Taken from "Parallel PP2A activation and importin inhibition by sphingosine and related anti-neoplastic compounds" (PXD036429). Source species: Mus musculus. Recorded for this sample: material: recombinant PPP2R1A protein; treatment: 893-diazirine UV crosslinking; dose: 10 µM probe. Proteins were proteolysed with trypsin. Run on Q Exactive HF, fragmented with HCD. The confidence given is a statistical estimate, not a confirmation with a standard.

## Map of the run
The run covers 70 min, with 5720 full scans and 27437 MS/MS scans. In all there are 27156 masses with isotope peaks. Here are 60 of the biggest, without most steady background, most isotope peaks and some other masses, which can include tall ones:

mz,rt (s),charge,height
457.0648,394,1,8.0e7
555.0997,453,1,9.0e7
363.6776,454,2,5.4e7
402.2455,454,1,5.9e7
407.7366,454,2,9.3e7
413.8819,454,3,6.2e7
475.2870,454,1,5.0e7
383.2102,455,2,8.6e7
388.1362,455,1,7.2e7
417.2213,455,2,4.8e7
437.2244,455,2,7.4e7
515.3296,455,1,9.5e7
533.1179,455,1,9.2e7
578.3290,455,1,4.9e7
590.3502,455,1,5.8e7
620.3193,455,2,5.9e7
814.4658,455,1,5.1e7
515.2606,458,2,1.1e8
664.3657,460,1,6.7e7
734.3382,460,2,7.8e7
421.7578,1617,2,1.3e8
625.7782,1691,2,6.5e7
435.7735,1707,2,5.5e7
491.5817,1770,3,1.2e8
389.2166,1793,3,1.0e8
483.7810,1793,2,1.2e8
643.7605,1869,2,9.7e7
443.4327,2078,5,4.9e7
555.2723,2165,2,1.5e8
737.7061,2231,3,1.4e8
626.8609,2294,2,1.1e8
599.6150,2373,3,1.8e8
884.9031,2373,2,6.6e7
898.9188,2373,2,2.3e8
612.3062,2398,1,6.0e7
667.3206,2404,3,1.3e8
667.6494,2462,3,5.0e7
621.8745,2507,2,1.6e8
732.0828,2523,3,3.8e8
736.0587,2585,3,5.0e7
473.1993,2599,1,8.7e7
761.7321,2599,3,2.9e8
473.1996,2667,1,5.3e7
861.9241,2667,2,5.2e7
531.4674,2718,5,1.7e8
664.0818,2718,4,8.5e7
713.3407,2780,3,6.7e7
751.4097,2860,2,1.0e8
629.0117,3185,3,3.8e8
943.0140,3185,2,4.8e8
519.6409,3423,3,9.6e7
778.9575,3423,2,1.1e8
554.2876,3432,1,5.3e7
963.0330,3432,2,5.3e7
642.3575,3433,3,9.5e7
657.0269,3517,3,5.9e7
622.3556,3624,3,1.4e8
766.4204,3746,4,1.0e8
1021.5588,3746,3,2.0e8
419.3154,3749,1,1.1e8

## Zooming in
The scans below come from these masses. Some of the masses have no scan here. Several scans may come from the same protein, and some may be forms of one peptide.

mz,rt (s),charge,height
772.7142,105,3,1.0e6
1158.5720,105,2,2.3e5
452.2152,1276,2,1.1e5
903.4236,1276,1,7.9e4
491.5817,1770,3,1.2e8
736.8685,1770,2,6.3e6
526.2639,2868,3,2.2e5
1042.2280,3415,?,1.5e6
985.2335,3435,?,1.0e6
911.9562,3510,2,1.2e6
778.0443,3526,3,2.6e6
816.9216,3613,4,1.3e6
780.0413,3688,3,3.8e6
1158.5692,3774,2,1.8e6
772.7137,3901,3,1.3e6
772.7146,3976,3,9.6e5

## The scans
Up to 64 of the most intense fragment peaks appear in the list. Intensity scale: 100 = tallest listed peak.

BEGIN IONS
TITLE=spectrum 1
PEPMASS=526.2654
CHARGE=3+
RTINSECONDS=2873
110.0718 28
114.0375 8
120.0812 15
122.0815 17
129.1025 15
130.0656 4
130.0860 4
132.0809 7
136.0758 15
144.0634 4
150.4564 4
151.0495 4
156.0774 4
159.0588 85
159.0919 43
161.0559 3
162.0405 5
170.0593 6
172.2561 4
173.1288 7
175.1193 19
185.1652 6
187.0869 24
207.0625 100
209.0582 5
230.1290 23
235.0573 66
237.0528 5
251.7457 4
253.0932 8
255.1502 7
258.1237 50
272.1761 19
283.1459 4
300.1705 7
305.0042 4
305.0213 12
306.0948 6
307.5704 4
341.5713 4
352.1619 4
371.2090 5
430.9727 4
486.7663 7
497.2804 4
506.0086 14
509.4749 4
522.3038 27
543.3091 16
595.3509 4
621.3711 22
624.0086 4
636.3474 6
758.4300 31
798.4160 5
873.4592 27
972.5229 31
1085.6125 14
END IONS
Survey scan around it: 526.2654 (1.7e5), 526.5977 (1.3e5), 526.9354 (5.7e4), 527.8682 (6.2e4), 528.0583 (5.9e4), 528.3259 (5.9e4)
Identified fragments:
110.07  immonium H
136.08  immonium Y
159.09  immonium W
175.12  y1
207.06  a2
230.13  AW-CO internal
235.06  b2
253.09  DH internal
258.12  AW internal
272.18  WL-CO internal
300.17  WL internal
306.09  b3
352.16  VDH internal
371.21  y6-NH3 2+
486.77  y8 2+
522.30  y4
543.31  y9 2+
621.37  y5
636.35  y10 2+
758.43  y6
873.46  y7
972.52  y8
1085.61  y9
Top candidate: CMAWLVDHVYAIR [0.99]
Protein: Serine/threonine-protein phosphatase 2A 65 kDa regulatory subunit A alpha isoform (Ppp2r1a, Q76MZ3) (or a close relative)

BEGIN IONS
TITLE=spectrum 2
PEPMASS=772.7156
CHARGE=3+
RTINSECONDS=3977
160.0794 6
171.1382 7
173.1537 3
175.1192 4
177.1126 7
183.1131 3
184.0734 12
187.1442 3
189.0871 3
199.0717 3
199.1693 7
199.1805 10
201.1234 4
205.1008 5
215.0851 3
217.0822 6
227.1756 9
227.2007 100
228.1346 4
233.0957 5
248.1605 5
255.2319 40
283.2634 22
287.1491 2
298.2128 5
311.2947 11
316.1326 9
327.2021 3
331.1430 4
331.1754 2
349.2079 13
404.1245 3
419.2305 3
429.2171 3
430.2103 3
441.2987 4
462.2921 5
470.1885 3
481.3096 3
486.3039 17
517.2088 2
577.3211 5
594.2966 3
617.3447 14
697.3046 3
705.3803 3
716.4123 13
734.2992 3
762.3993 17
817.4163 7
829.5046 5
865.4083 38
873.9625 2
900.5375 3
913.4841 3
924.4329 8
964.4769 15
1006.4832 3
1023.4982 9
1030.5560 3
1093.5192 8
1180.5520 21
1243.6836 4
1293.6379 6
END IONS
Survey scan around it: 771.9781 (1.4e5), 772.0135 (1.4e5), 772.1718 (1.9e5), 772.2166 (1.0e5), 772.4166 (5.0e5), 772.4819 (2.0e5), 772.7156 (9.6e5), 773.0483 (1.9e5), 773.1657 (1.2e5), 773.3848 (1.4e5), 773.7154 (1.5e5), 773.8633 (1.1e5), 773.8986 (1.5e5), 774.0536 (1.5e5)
Identified fragments:
205.10  a2
215.09  b2-H2O
233.10  b2
248.16  y2
316.13  b3-H2O
327.20  INV internal
331.14  CIN internal
349.21  y3
404.12  CGQD internal
429.22  b4-H2O
430.21  CINV internal
462.29  y4
577.32  y5
594.30  b5
697.30  b6
705.38  y6
762.40  y7
865.41  y8
924.43  b8
964.48  y9
1006.48  b9-NH3
1023.50  b9
1093.52  y10
1180.55  y11
1293.64  y12
Top candidate: MTTLFCINVLSEVCGQDITTK [0.99]
Protein: Serine/threonine-protein phosphatase 2A 65 kDa regulatory subunit A alpha isoform (Ppp2r1a, Q76MZ3)

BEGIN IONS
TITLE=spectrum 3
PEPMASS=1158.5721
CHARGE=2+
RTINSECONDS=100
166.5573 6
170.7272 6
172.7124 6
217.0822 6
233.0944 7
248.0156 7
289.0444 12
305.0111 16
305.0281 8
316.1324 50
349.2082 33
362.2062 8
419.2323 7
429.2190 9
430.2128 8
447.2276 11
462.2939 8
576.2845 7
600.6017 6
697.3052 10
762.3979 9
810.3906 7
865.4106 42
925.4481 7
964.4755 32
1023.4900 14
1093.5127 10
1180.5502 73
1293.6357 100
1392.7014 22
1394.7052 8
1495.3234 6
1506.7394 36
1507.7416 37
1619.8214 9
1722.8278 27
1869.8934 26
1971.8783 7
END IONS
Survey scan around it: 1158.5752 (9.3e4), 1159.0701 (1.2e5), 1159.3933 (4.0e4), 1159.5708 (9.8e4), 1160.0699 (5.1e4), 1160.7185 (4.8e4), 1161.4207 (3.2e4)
The same neutral mass as scan 2, in a different charge state, but 65 min earlier. Shared peaks include that scan's y3, y4, y7, y8, y9, y10, y11 and y12.
Identified fragments:
217.08  SE internal
233.09  b2
316.13  b3-H2O
349.21  y3
362.21  TLF internal
419.23  a4
429.22  b4-H2O
430.21  CINV internal
447.23  b4
462.29  y4
576.28  b5-H2O
697.31  b6
762.40  y7
810.39  b7
865.41  y8
964.48  y9
1023.49  b9
1093.51  y10
1180.55  y11
1293.64  y12
1392.70  y13
1506.74  y14
1507.74  y14 isotope
1619.82  y15
1722.83  y16
1869.89  y17
Top candidate: MTTLFCINVLSEVCGQDITTK [0.99]
Protein: Serine/threonine-protein phosphatase 2A 65 kDa regulatory subunit A alpha isoform (Ppp2r1a, Q76MZ3)

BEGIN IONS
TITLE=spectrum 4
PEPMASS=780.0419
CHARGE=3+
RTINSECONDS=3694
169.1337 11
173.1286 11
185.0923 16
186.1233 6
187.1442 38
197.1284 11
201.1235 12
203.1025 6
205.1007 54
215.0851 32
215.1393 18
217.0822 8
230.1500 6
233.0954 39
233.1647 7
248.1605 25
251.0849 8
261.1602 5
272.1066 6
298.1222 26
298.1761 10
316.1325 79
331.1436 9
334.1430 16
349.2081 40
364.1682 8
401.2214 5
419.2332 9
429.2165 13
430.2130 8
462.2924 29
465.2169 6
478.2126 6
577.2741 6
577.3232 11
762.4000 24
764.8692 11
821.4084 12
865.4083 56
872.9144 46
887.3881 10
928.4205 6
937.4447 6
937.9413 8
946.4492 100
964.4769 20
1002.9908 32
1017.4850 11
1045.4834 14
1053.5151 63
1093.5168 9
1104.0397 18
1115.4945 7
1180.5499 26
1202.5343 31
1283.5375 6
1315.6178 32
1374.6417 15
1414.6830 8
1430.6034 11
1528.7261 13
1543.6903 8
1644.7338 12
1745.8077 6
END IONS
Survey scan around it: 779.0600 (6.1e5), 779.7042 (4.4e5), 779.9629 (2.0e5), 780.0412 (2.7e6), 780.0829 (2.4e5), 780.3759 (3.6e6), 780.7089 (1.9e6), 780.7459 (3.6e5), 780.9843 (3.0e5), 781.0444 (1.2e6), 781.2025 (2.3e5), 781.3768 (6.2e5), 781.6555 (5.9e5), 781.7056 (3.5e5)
Compared with scan 3, the neutral mass is about 21.97 Da heavier. Recurring here: that scan's b2, y3, y4, y7, y8 and y9. Moved by the same mass: scan 3's y10 to 1115.49, y11 to 1202.53, y12 to 1315.62, y13 to 1414.68, y14 to 1528.73.
Identified fragments:
173.13  LS-CO internal
185.09  TT-H2O internal
187.14  TL-CO internal
197.13  TL-H2O internal
201.12  LS internal
203.10  TT internal
205.10  a2
215.09  b2-H2O
215.14  TL internal
230.15  y2-H2O
233.10  b2
233.16  LF-CO internal
248.16  y2
251.08  FC internal
261.16  LF internal
316.13  b3-H2O
331.14  CIN internal
334.14  b3
349.21  y3
364.17  LFC internal
429.22  b4-H2O
430.21  CINV internal
462.29  y4
465.22  TLFC internal
478.21  FCIN internal
577.32  y5
762.40  y7
764.87  y14 2+
821.41  y15 2+
865.41  y8
872.91  y16 2+
937.44  y17-H2O 2+
937.94  y17-NH3 2+
946.45  y17 2+
964.48  y9
1002.99  y18 2+
1053.52  y19 2+
1104.04  y20 2+
1115.49  y10
1202.53  y11
1315.62  y12
1374.64  b12
1414.68  y13
1528.73  y14
Top candidate: MTTLFCINVLSEVCGQDITTK with a sodium ion in place of a proton (+21.982 Da); the site is not settled [0.90]
Protein: Serine/threonine-protein phosphatase 2A 65 kDa regulatory subunit A alpha isoform (Ppp2r1a, Q76MZ3)

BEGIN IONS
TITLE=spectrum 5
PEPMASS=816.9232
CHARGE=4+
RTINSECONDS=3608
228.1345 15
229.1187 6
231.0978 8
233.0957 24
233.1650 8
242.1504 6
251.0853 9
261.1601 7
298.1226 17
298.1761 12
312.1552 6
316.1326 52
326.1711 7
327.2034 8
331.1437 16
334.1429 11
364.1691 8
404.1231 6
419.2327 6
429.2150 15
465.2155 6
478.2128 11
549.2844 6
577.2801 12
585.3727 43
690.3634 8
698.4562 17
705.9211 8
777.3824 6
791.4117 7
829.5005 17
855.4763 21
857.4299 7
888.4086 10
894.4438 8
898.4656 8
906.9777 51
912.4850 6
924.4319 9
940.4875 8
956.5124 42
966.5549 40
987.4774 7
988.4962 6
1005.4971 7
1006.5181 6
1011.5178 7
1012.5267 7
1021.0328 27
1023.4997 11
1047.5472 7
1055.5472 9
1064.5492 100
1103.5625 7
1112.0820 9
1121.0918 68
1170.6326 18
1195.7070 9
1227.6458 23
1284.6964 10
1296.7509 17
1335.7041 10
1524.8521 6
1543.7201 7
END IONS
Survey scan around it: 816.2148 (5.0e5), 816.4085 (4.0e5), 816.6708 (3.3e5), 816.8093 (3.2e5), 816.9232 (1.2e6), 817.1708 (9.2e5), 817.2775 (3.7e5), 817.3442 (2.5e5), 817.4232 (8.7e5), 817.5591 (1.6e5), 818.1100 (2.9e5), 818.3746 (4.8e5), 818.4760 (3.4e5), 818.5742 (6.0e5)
Identified fragments:
228.13  IN internal
229.12  EV internal
233.10  b2
233.17  LF-CO internal
251.09  FC internal
261.16  LF internal
298.18  PTV internal
316.13  b3-H2O
327.20  INV internal
331.14  CIN internal
334.14  b3
364.17  LFC internal
404.12  CGQD internal
429.22  b4-H2O
465.22  TLFC internal
478.21  FCIN internal
585.37  y5
698.46  y6
829.50  y7
855.48  y15 2+
898.47  y16-NH3 2+
906.98  y16 2+
924.43  b8
956.51  y17 2+
966.55  y8
1005.50  b9-H2O
1012.53  y18-NH3 2+
1021.03  y18 2+
1023.50  b9
1055.55  y19-H2O 2+
1064.55  y19 2+
1112.08  y20-H2O 2+
1121.09  y20 2+
1170.63  y21 2+
1195.71  y10
1227.65  y22 2+
1296.75  y11
1335.70  y24 2+
1524.85  y13
Top candidate: MTTLFCINVLSEVCGQDITTKHMLPTVLR as its M+1 isotope [0.99]
Protein: Serine/threonine-protein phosphatase 2A 65 kDa regulatory subunit A alpha isoform (Ppp2r1a, Q76MZ3)

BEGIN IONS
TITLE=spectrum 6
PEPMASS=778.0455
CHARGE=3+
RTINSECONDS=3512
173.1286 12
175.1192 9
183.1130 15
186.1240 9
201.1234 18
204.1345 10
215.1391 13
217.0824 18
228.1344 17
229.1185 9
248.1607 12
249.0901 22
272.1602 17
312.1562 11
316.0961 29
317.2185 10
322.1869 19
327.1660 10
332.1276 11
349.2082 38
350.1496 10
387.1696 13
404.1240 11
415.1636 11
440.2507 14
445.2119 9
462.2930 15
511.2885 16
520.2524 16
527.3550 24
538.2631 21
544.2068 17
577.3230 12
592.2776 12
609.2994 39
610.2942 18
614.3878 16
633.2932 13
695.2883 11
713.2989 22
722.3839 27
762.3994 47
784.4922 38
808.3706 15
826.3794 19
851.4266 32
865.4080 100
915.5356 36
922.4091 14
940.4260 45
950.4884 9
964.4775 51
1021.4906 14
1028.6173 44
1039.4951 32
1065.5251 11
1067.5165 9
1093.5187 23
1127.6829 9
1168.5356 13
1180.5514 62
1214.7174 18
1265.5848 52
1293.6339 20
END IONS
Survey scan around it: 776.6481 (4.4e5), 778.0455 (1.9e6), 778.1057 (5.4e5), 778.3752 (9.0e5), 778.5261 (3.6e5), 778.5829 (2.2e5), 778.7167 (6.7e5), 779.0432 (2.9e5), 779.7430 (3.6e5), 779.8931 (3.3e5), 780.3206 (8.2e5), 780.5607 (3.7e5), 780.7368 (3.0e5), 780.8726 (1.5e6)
Against scan 3, this peptide measures about 15.99 Da heavier. Recurring here: that scan's y3, y4, y7, y8, y9, y10, y11 and y12. Shifted by that mass: scan 3's b6 to 713.30, b7 to 826.38, b9 to 1039.50.
Identified fragments:
173.13  LS-CO internal
183.11  LS-H2O internal
201.12  LS internal
215.14  TL internal
217.08  SE internal
228.13  IN internal
229.12  EV internal
248.16  y2
249.09  b2
332.13  b3-H2O
349.21  y3
404.12  CGQD internal
445.21  b4-H2O
462.29  y4
538.26  y10-H2O 2+
577.32  y5
592.28  b5-H2O
610.29  b5
695.29  b6-H2O
713.30  b6
762.40  y7
808.37  b7-H2O
826.38  b7
865.41  y8
922.41  b8-H2O
940.43  b8
964.48  y9
1021.49  b9-H2O
1039.50  b9
1093.52  y10
1180.55  y11
1293.63  y12
Top candidate: M[+15.9949]TTLFCINVLSEVCGQDITTK [0.99]
Protein: Serine/threonine-protein phosphatase 2A 65 kDa regulatory subunit A alpha isoform (Ppp2r1a, Q76MZ3)

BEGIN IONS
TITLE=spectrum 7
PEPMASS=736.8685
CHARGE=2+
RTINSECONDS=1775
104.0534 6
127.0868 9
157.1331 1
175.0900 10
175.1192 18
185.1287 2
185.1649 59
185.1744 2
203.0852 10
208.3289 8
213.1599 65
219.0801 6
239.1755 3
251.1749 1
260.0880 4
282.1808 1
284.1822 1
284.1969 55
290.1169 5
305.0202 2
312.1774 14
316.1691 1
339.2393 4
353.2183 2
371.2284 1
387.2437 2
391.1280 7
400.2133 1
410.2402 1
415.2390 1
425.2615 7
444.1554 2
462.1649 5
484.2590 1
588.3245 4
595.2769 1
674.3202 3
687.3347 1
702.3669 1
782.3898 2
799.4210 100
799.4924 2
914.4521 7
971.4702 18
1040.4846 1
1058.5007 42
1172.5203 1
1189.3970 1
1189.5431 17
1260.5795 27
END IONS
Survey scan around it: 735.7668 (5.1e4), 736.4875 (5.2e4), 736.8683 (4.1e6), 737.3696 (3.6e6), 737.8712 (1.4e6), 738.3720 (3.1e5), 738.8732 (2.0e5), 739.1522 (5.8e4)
Identified fragments:
104.05  immonium M
157.13  LA-CO internal
175.09  AM-CO internal
175.12  y1
185.13  LA internal
185.16  a2
203.09  AM internal
213.16  b2
219.08  MS internal
260.09  SGD internal
284.20  b3
290.12  AMS internal
312.18  y2
316.17  LAM internal
387.24  a4
391.13  MSGD internal
400.21  y6 2+
415.24  b4
425.26  y3
484.26  b5-H2O
588.32  y4
595.28  y10 2+
674.32  b7
687.33  y12 2+
702.37  y5
782.39  y6-NH3
799.42  y6
914.45  y7
971.47  y8
1040.48  y9-H2O
1058.50  y9
1172.52  y10-NH3
1189.54  y10
1260.58  y11
Top candidate: VLAMSGDPNYLHR [0.99]
Protein: Serine/threonine-protein phosphatase 2A 65 kDa regulatory subunit A alpha isoform (Ppp2r1a, Q76MZ3)

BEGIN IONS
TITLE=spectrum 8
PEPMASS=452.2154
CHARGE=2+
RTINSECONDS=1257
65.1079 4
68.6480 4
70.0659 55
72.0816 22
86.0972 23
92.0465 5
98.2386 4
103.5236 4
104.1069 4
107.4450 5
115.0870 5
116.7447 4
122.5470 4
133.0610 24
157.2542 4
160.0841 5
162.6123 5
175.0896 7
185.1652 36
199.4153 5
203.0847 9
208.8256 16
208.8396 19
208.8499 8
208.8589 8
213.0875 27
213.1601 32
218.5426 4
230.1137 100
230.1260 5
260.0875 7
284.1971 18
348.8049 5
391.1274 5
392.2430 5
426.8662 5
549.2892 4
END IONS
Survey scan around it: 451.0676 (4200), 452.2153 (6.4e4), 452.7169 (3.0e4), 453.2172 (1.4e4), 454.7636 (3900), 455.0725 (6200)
Relative to scan 7, this peptide measures about 569.31 Da lighter. The peaks in common include scan 7's b2 and b3. Moved by the same mass: that scan's y5 to 133.06 (y1 here), y6 to 230.11 (y2 here).
Identified fragments:
70.07  immonium P
72.08  immonium V
86.10  immonium L/I
133.06  y1
175.09  AM-CO internal
185.17  a2
203.08  AM internal
213.09  y2-NH3
213.16  b2
230.11  y2
260.09  SGD internal
284.20  b3
391.13  MSGD internal
Top candidate: VLAMSGDPN [0.95]
Protein: Serine/threonine-protein phosphatase 2A 65 kDa regulatory subunit A alpha isoform (Ppp2r1a, Q76MZ3)

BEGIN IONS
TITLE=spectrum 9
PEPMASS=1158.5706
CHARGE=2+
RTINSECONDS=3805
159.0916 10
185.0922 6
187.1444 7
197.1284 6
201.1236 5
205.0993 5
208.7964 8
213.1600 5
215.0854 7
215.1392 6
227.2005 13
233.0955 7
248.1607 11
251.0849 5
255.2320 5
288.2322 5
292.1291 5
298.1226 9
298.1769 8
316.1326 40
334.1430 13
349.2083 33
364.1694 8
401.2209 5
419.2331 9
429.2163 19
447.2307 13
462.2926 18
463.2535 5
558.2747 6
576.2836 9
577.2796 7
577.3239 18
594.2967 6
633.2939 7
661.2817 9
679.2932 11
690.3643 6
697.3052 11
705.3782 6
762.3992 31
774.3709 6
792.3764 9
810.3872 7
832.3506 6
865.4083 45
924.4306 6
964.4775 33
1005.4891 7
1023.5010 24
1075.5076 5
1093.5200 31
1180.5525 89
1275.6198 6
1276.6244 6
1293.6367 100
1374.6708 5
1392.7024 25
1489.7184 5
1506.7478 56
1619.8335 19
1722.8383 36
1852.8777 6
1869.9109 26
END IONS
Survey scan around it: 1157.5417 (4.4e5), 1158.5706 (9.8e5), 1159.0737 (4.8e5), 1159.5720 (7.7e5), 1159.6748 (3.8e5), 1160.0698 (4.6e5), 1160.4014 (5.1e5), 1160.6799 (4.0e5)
The same neutral mass as scan 2, at another charge, but 3 min earlier. The peaks in common include scan 2's y5, y6, y7, y8, y9, y10, y11 and y12.
Identified fragments:
187.14  TL-CO internal
197.13  TL-H2O internal
201.12  LS internal
205.10  a2
213.16  VL internal
215.09  b2-H2O
215.14  TL internal
233.10  b2
248.16  y2
251.08  FC internal
316.13  b3-H2O
334.14  b3
349.21  y3
364.17  LFC internal
419.23  a4
429.22  b4-H2O
447.23  b4
462.29  y4
463.25  TTLF internal
576.28  b5-H2O
577.32  y5
594.30  b5
679.29  b6-H2O
697.31  b6
705.38  y6
762.40  y7
792.38  b7-H2O
810.39  b7
865.41  y8
924.43  b8
964.48  y9
1005.49  b9-H2O
1023.50  b9
1075.51  y10-H2O
1093.52  y10
1180.55  y11
1275.62  y12-H2O
1276.62  y12-H2O isotope
1293.64  y12
1392.70  y13
1489.72  y14-NH3
1506.75  y14
1619.83  y15
1722.84  y16
1852.88  y17-NH3
1869.91  y17
Top candidate: MTTLFCINVLSEVCGQDITTK [0.99]
Protein: Serine/threonine-protein phosphatase 2A 65 kDa regulatory subunit A alpha isoform (Ppp2r1a, Q76MZ3)

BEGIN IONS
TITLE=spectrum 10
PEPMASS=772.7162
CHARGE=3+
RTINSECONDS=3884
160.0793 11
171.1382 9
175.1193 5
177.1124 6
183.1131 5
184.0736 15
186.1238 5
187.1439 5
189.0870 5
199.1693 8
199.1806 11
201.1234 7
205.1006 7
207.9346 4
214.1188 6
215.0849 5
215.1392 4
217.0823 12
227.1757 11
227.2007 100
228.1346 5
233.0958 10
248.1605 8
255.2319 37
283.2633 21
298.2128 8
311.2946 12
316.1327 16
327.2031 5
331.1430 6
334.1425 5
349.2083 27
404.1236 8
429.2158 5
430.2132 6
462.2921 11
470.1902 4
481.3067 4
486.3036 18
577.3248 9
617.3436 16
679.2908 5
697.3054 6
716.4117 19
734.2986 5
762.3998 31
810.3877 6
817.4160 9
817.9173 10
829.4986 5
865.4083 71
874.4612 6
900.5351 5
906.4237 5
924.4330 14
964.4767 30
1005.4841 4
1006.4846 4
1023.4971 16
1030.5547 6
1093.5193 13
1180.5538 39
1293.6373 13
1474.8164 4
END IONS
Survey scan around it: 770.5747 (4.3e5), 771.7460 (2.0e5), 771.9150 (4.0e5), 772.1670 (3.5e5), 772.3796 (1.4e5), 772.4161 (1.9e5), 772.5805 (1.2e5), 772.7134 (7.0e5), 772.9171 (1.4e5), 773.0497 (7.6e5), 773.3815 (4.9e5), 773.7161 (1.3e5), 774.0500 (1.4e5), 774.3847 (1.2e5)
Same neutral mass as scan 9, at another charge. Recurring here: scan 9's y4, y5, y7, y8, y9, y10, y11 and y12.
Identified fragments:
183.11  LS-H2O internal
186.12  NV-CO internal
187.14  TL-CO internal
189.09  SE-CO internal
201.12  LS internal
205.10  a2
214.12  NV internal
215.08  b2-H2O
215.14  TL internal
217.08  SE internal
228.13  IN internal
233.10  b2
248.16  y2
316.13  b3-H2O
327.20  INV internal
331.14  CIN internal
334.14  b3
349.21  y3
404.12  CGQD internal
429.22  b4-H2O
430.21  CINV internal
462.29  y4
577.32  y5
679.29  b6-H2O
697.31  b6
762.40  y7
810.39  b7
865.41  y8
906.42  b8-H2O
924.43  b8
964.48  y9
1005.48  b9-H2O
1006.48  b9-H2O isotope
1023.50  b9
1093.52  y10
1180.55  y11
1293.64  y12
Top candidate: MTTLFCINVLSEVCGQDITTK [0.99]
Protein: Serine/threonine-protein phosphatase 2A 65 kDa regulatory subunit A alpha isoform (Ppp2r1a, Q76MZ3)

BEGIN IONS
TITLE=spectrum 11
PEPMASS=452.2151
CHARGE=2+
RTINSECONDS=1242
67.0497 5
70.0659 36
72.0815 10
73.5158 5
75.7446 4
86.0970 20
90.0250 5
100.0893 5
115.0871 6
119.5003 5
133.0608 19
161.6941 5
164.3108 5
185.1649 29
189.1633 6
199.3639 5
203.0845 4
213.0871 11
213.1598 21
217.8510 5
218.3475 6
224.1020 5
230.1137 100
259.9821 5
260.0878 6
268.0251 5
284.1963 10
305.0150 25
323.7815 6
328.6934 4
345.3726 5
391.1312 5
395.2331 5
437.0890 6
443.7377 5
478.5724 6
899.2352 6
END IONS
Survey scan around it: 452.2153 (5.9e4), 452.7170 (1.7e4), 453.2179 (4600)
Same precursor as scan 8 and at about the same time. The peaks in common include scan 8's b2, b3, y1 and y2.
Identified fragments:
70.07  immonium P
72.08  immonium V
86.10  immonium L/I
133.06  y1
185.16  a2
203.08  AM internal
213.09  y2-NH3
213.16  b2
230.11  y2
260.09  SGD internal
284.20  b3
391.13  MSGD internal
Top candidate: VLAMSGDPN [0.95]
Protein: Serine/threonine-protein phosphatase 2A 65 kDa regulatory subunit A alpha isoform (Ppp2r1a, Q76MZ3)

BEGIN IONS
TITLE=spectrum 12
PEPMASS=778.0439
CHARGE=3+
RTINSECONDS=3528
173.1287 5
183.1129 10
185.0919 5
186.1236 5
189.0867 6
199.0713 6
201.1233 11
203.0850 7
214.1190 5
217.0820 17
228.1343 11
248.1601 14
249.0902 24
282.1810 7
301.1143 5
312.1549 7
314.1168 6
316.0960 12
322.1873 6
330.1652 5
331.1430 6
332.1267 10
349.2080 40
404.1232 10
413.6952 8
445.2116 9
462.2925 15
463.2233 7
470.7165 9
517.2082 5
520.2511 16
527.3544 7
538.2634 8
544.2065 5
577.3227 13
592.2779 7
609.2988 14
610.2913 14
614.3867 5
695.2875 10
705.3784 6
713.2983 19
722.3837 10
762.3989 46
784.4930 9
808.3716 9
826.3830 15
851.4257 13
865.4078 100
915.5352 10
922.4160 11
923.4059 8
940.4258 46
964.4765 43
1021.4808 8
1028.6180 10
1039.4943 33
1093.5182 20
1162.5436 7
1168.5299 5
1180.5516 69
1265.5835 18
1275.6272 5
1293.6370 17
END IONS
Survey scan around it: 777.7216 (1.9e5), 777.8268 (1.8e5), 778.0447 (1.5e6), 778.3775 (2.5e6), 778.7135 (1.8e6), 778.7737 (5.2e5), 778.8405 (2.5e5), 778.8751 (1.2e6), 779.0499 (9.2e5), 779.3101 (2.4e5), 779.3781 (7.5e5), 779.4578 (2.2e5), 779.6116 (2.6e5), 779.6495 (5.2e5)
Same precursor as scan 6 and at about the same time. Shared peaks include scan 6's y4, y5, y7, y8, y9, y10, y11 and y12.
Identified fragments:
173.13  LS-CO internal
183.11  LS-H2O internal
185.09  b2-CH4SO
186.12  NV-CO internal
189.09  SE-CO internal
199.07  SE-H2O internal
201.12  LS internal
203.09  VC internal
214.12  NV internal
217.08  SE internal
228.13  IN internal
248.16  y2
249.09  b2
301.11  GQD internal
312.15  LSE-H2O internal
330.17  LSE internal
331.14  CIN internal
332.13  b3-H2O
349.21  y3
404.12  CGQD internal
445.21  b4-H2O
462.29  y4
463.22  b4
538.26  y10-H2O 2+
577.32  y5
592.28  b5-H2O
610.29  b5
695.29  b6-H2O
705.38  y6
713.30  b6
762.40  y7
808.37  b7-H2O
826.38  b7
865.41  y8
922.42  b8-H2O
923.41  b8-NH3
940.43  b8
964.48  y9
1021.48  b9-H2O
1039.49  b9
1093.52  y10
1162.54  y11-H2O
1180.55  y11
1275.63  y12-H2O
1293.64  y12
Top candidate: M[+15.9949]TTLFCINVLSEVCGQDITTK [0.99]
Protein: Serine/threonine-protein phosphatase 2A 65 kDa regulatory subunit A alpha isoform (Ppp2r1a, Q76MZ3)

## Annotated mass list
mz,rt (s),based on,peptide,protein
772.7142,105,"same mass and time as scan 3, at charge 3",MTTLFCINVLSEVCGQDITTK,Ppp2r1a
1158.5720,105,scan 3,MTTLFCINVLSEVCGQDITTK,Ppp2r1a
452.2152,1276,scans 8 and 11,VLAMSGDPN,Ppp2r1a
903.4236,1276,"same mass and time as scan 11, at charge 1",VLAMSGDPN,Ppp2r1a
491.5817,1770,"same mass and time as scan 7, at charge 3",VLAMSGDPNYLHR,Ppp2r1a
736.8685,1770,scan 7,VLAMSGDPNYLHR,Ppp2r1a
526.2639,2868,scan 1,CMAWLVDHVYAIR,Ppp2r1a (or a close relative)
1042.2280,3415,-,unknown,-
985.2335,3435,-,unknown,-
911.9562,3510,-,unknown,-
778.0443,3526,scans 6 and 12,M[+15.9949]TTLFCINVLSEVCGQDITTK,Ppp2r1a
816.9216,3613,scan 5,MTTLFCINVLSEVCGQDITTKHMLPTVLR as its M+1 isotope,Ppp2r1a
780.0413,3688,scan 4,MTTLFCINVLSEVCGQDITTK with a sodium ion in place of a proton (+21.982 Da) (unlocalised),Ppp2r1a
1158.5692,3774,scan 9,MTTLFCINVLSEVCGQDITTK,Ppp2r1a
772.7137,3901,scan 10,MTTLFCINVLSEVCGQDITTK,Ppp2r1a
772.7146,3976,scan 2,MTTLFCINVLSEVCGQDITTK,Ppp2r1a

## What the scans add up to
- Scans 1, 2, 3, 4, 5, 6, 7, 8, 9, 10, 11 and 12: 5 peptides of Serine/threonine-protein phosphatase 2A 65 kDa regulatory subunit A alpha isoform (Ppp2r1a, Q76MZ3). These scans cover residues 447-459 and 486-527 of its 589 residues. 1 of the peptides could also come from a close relative.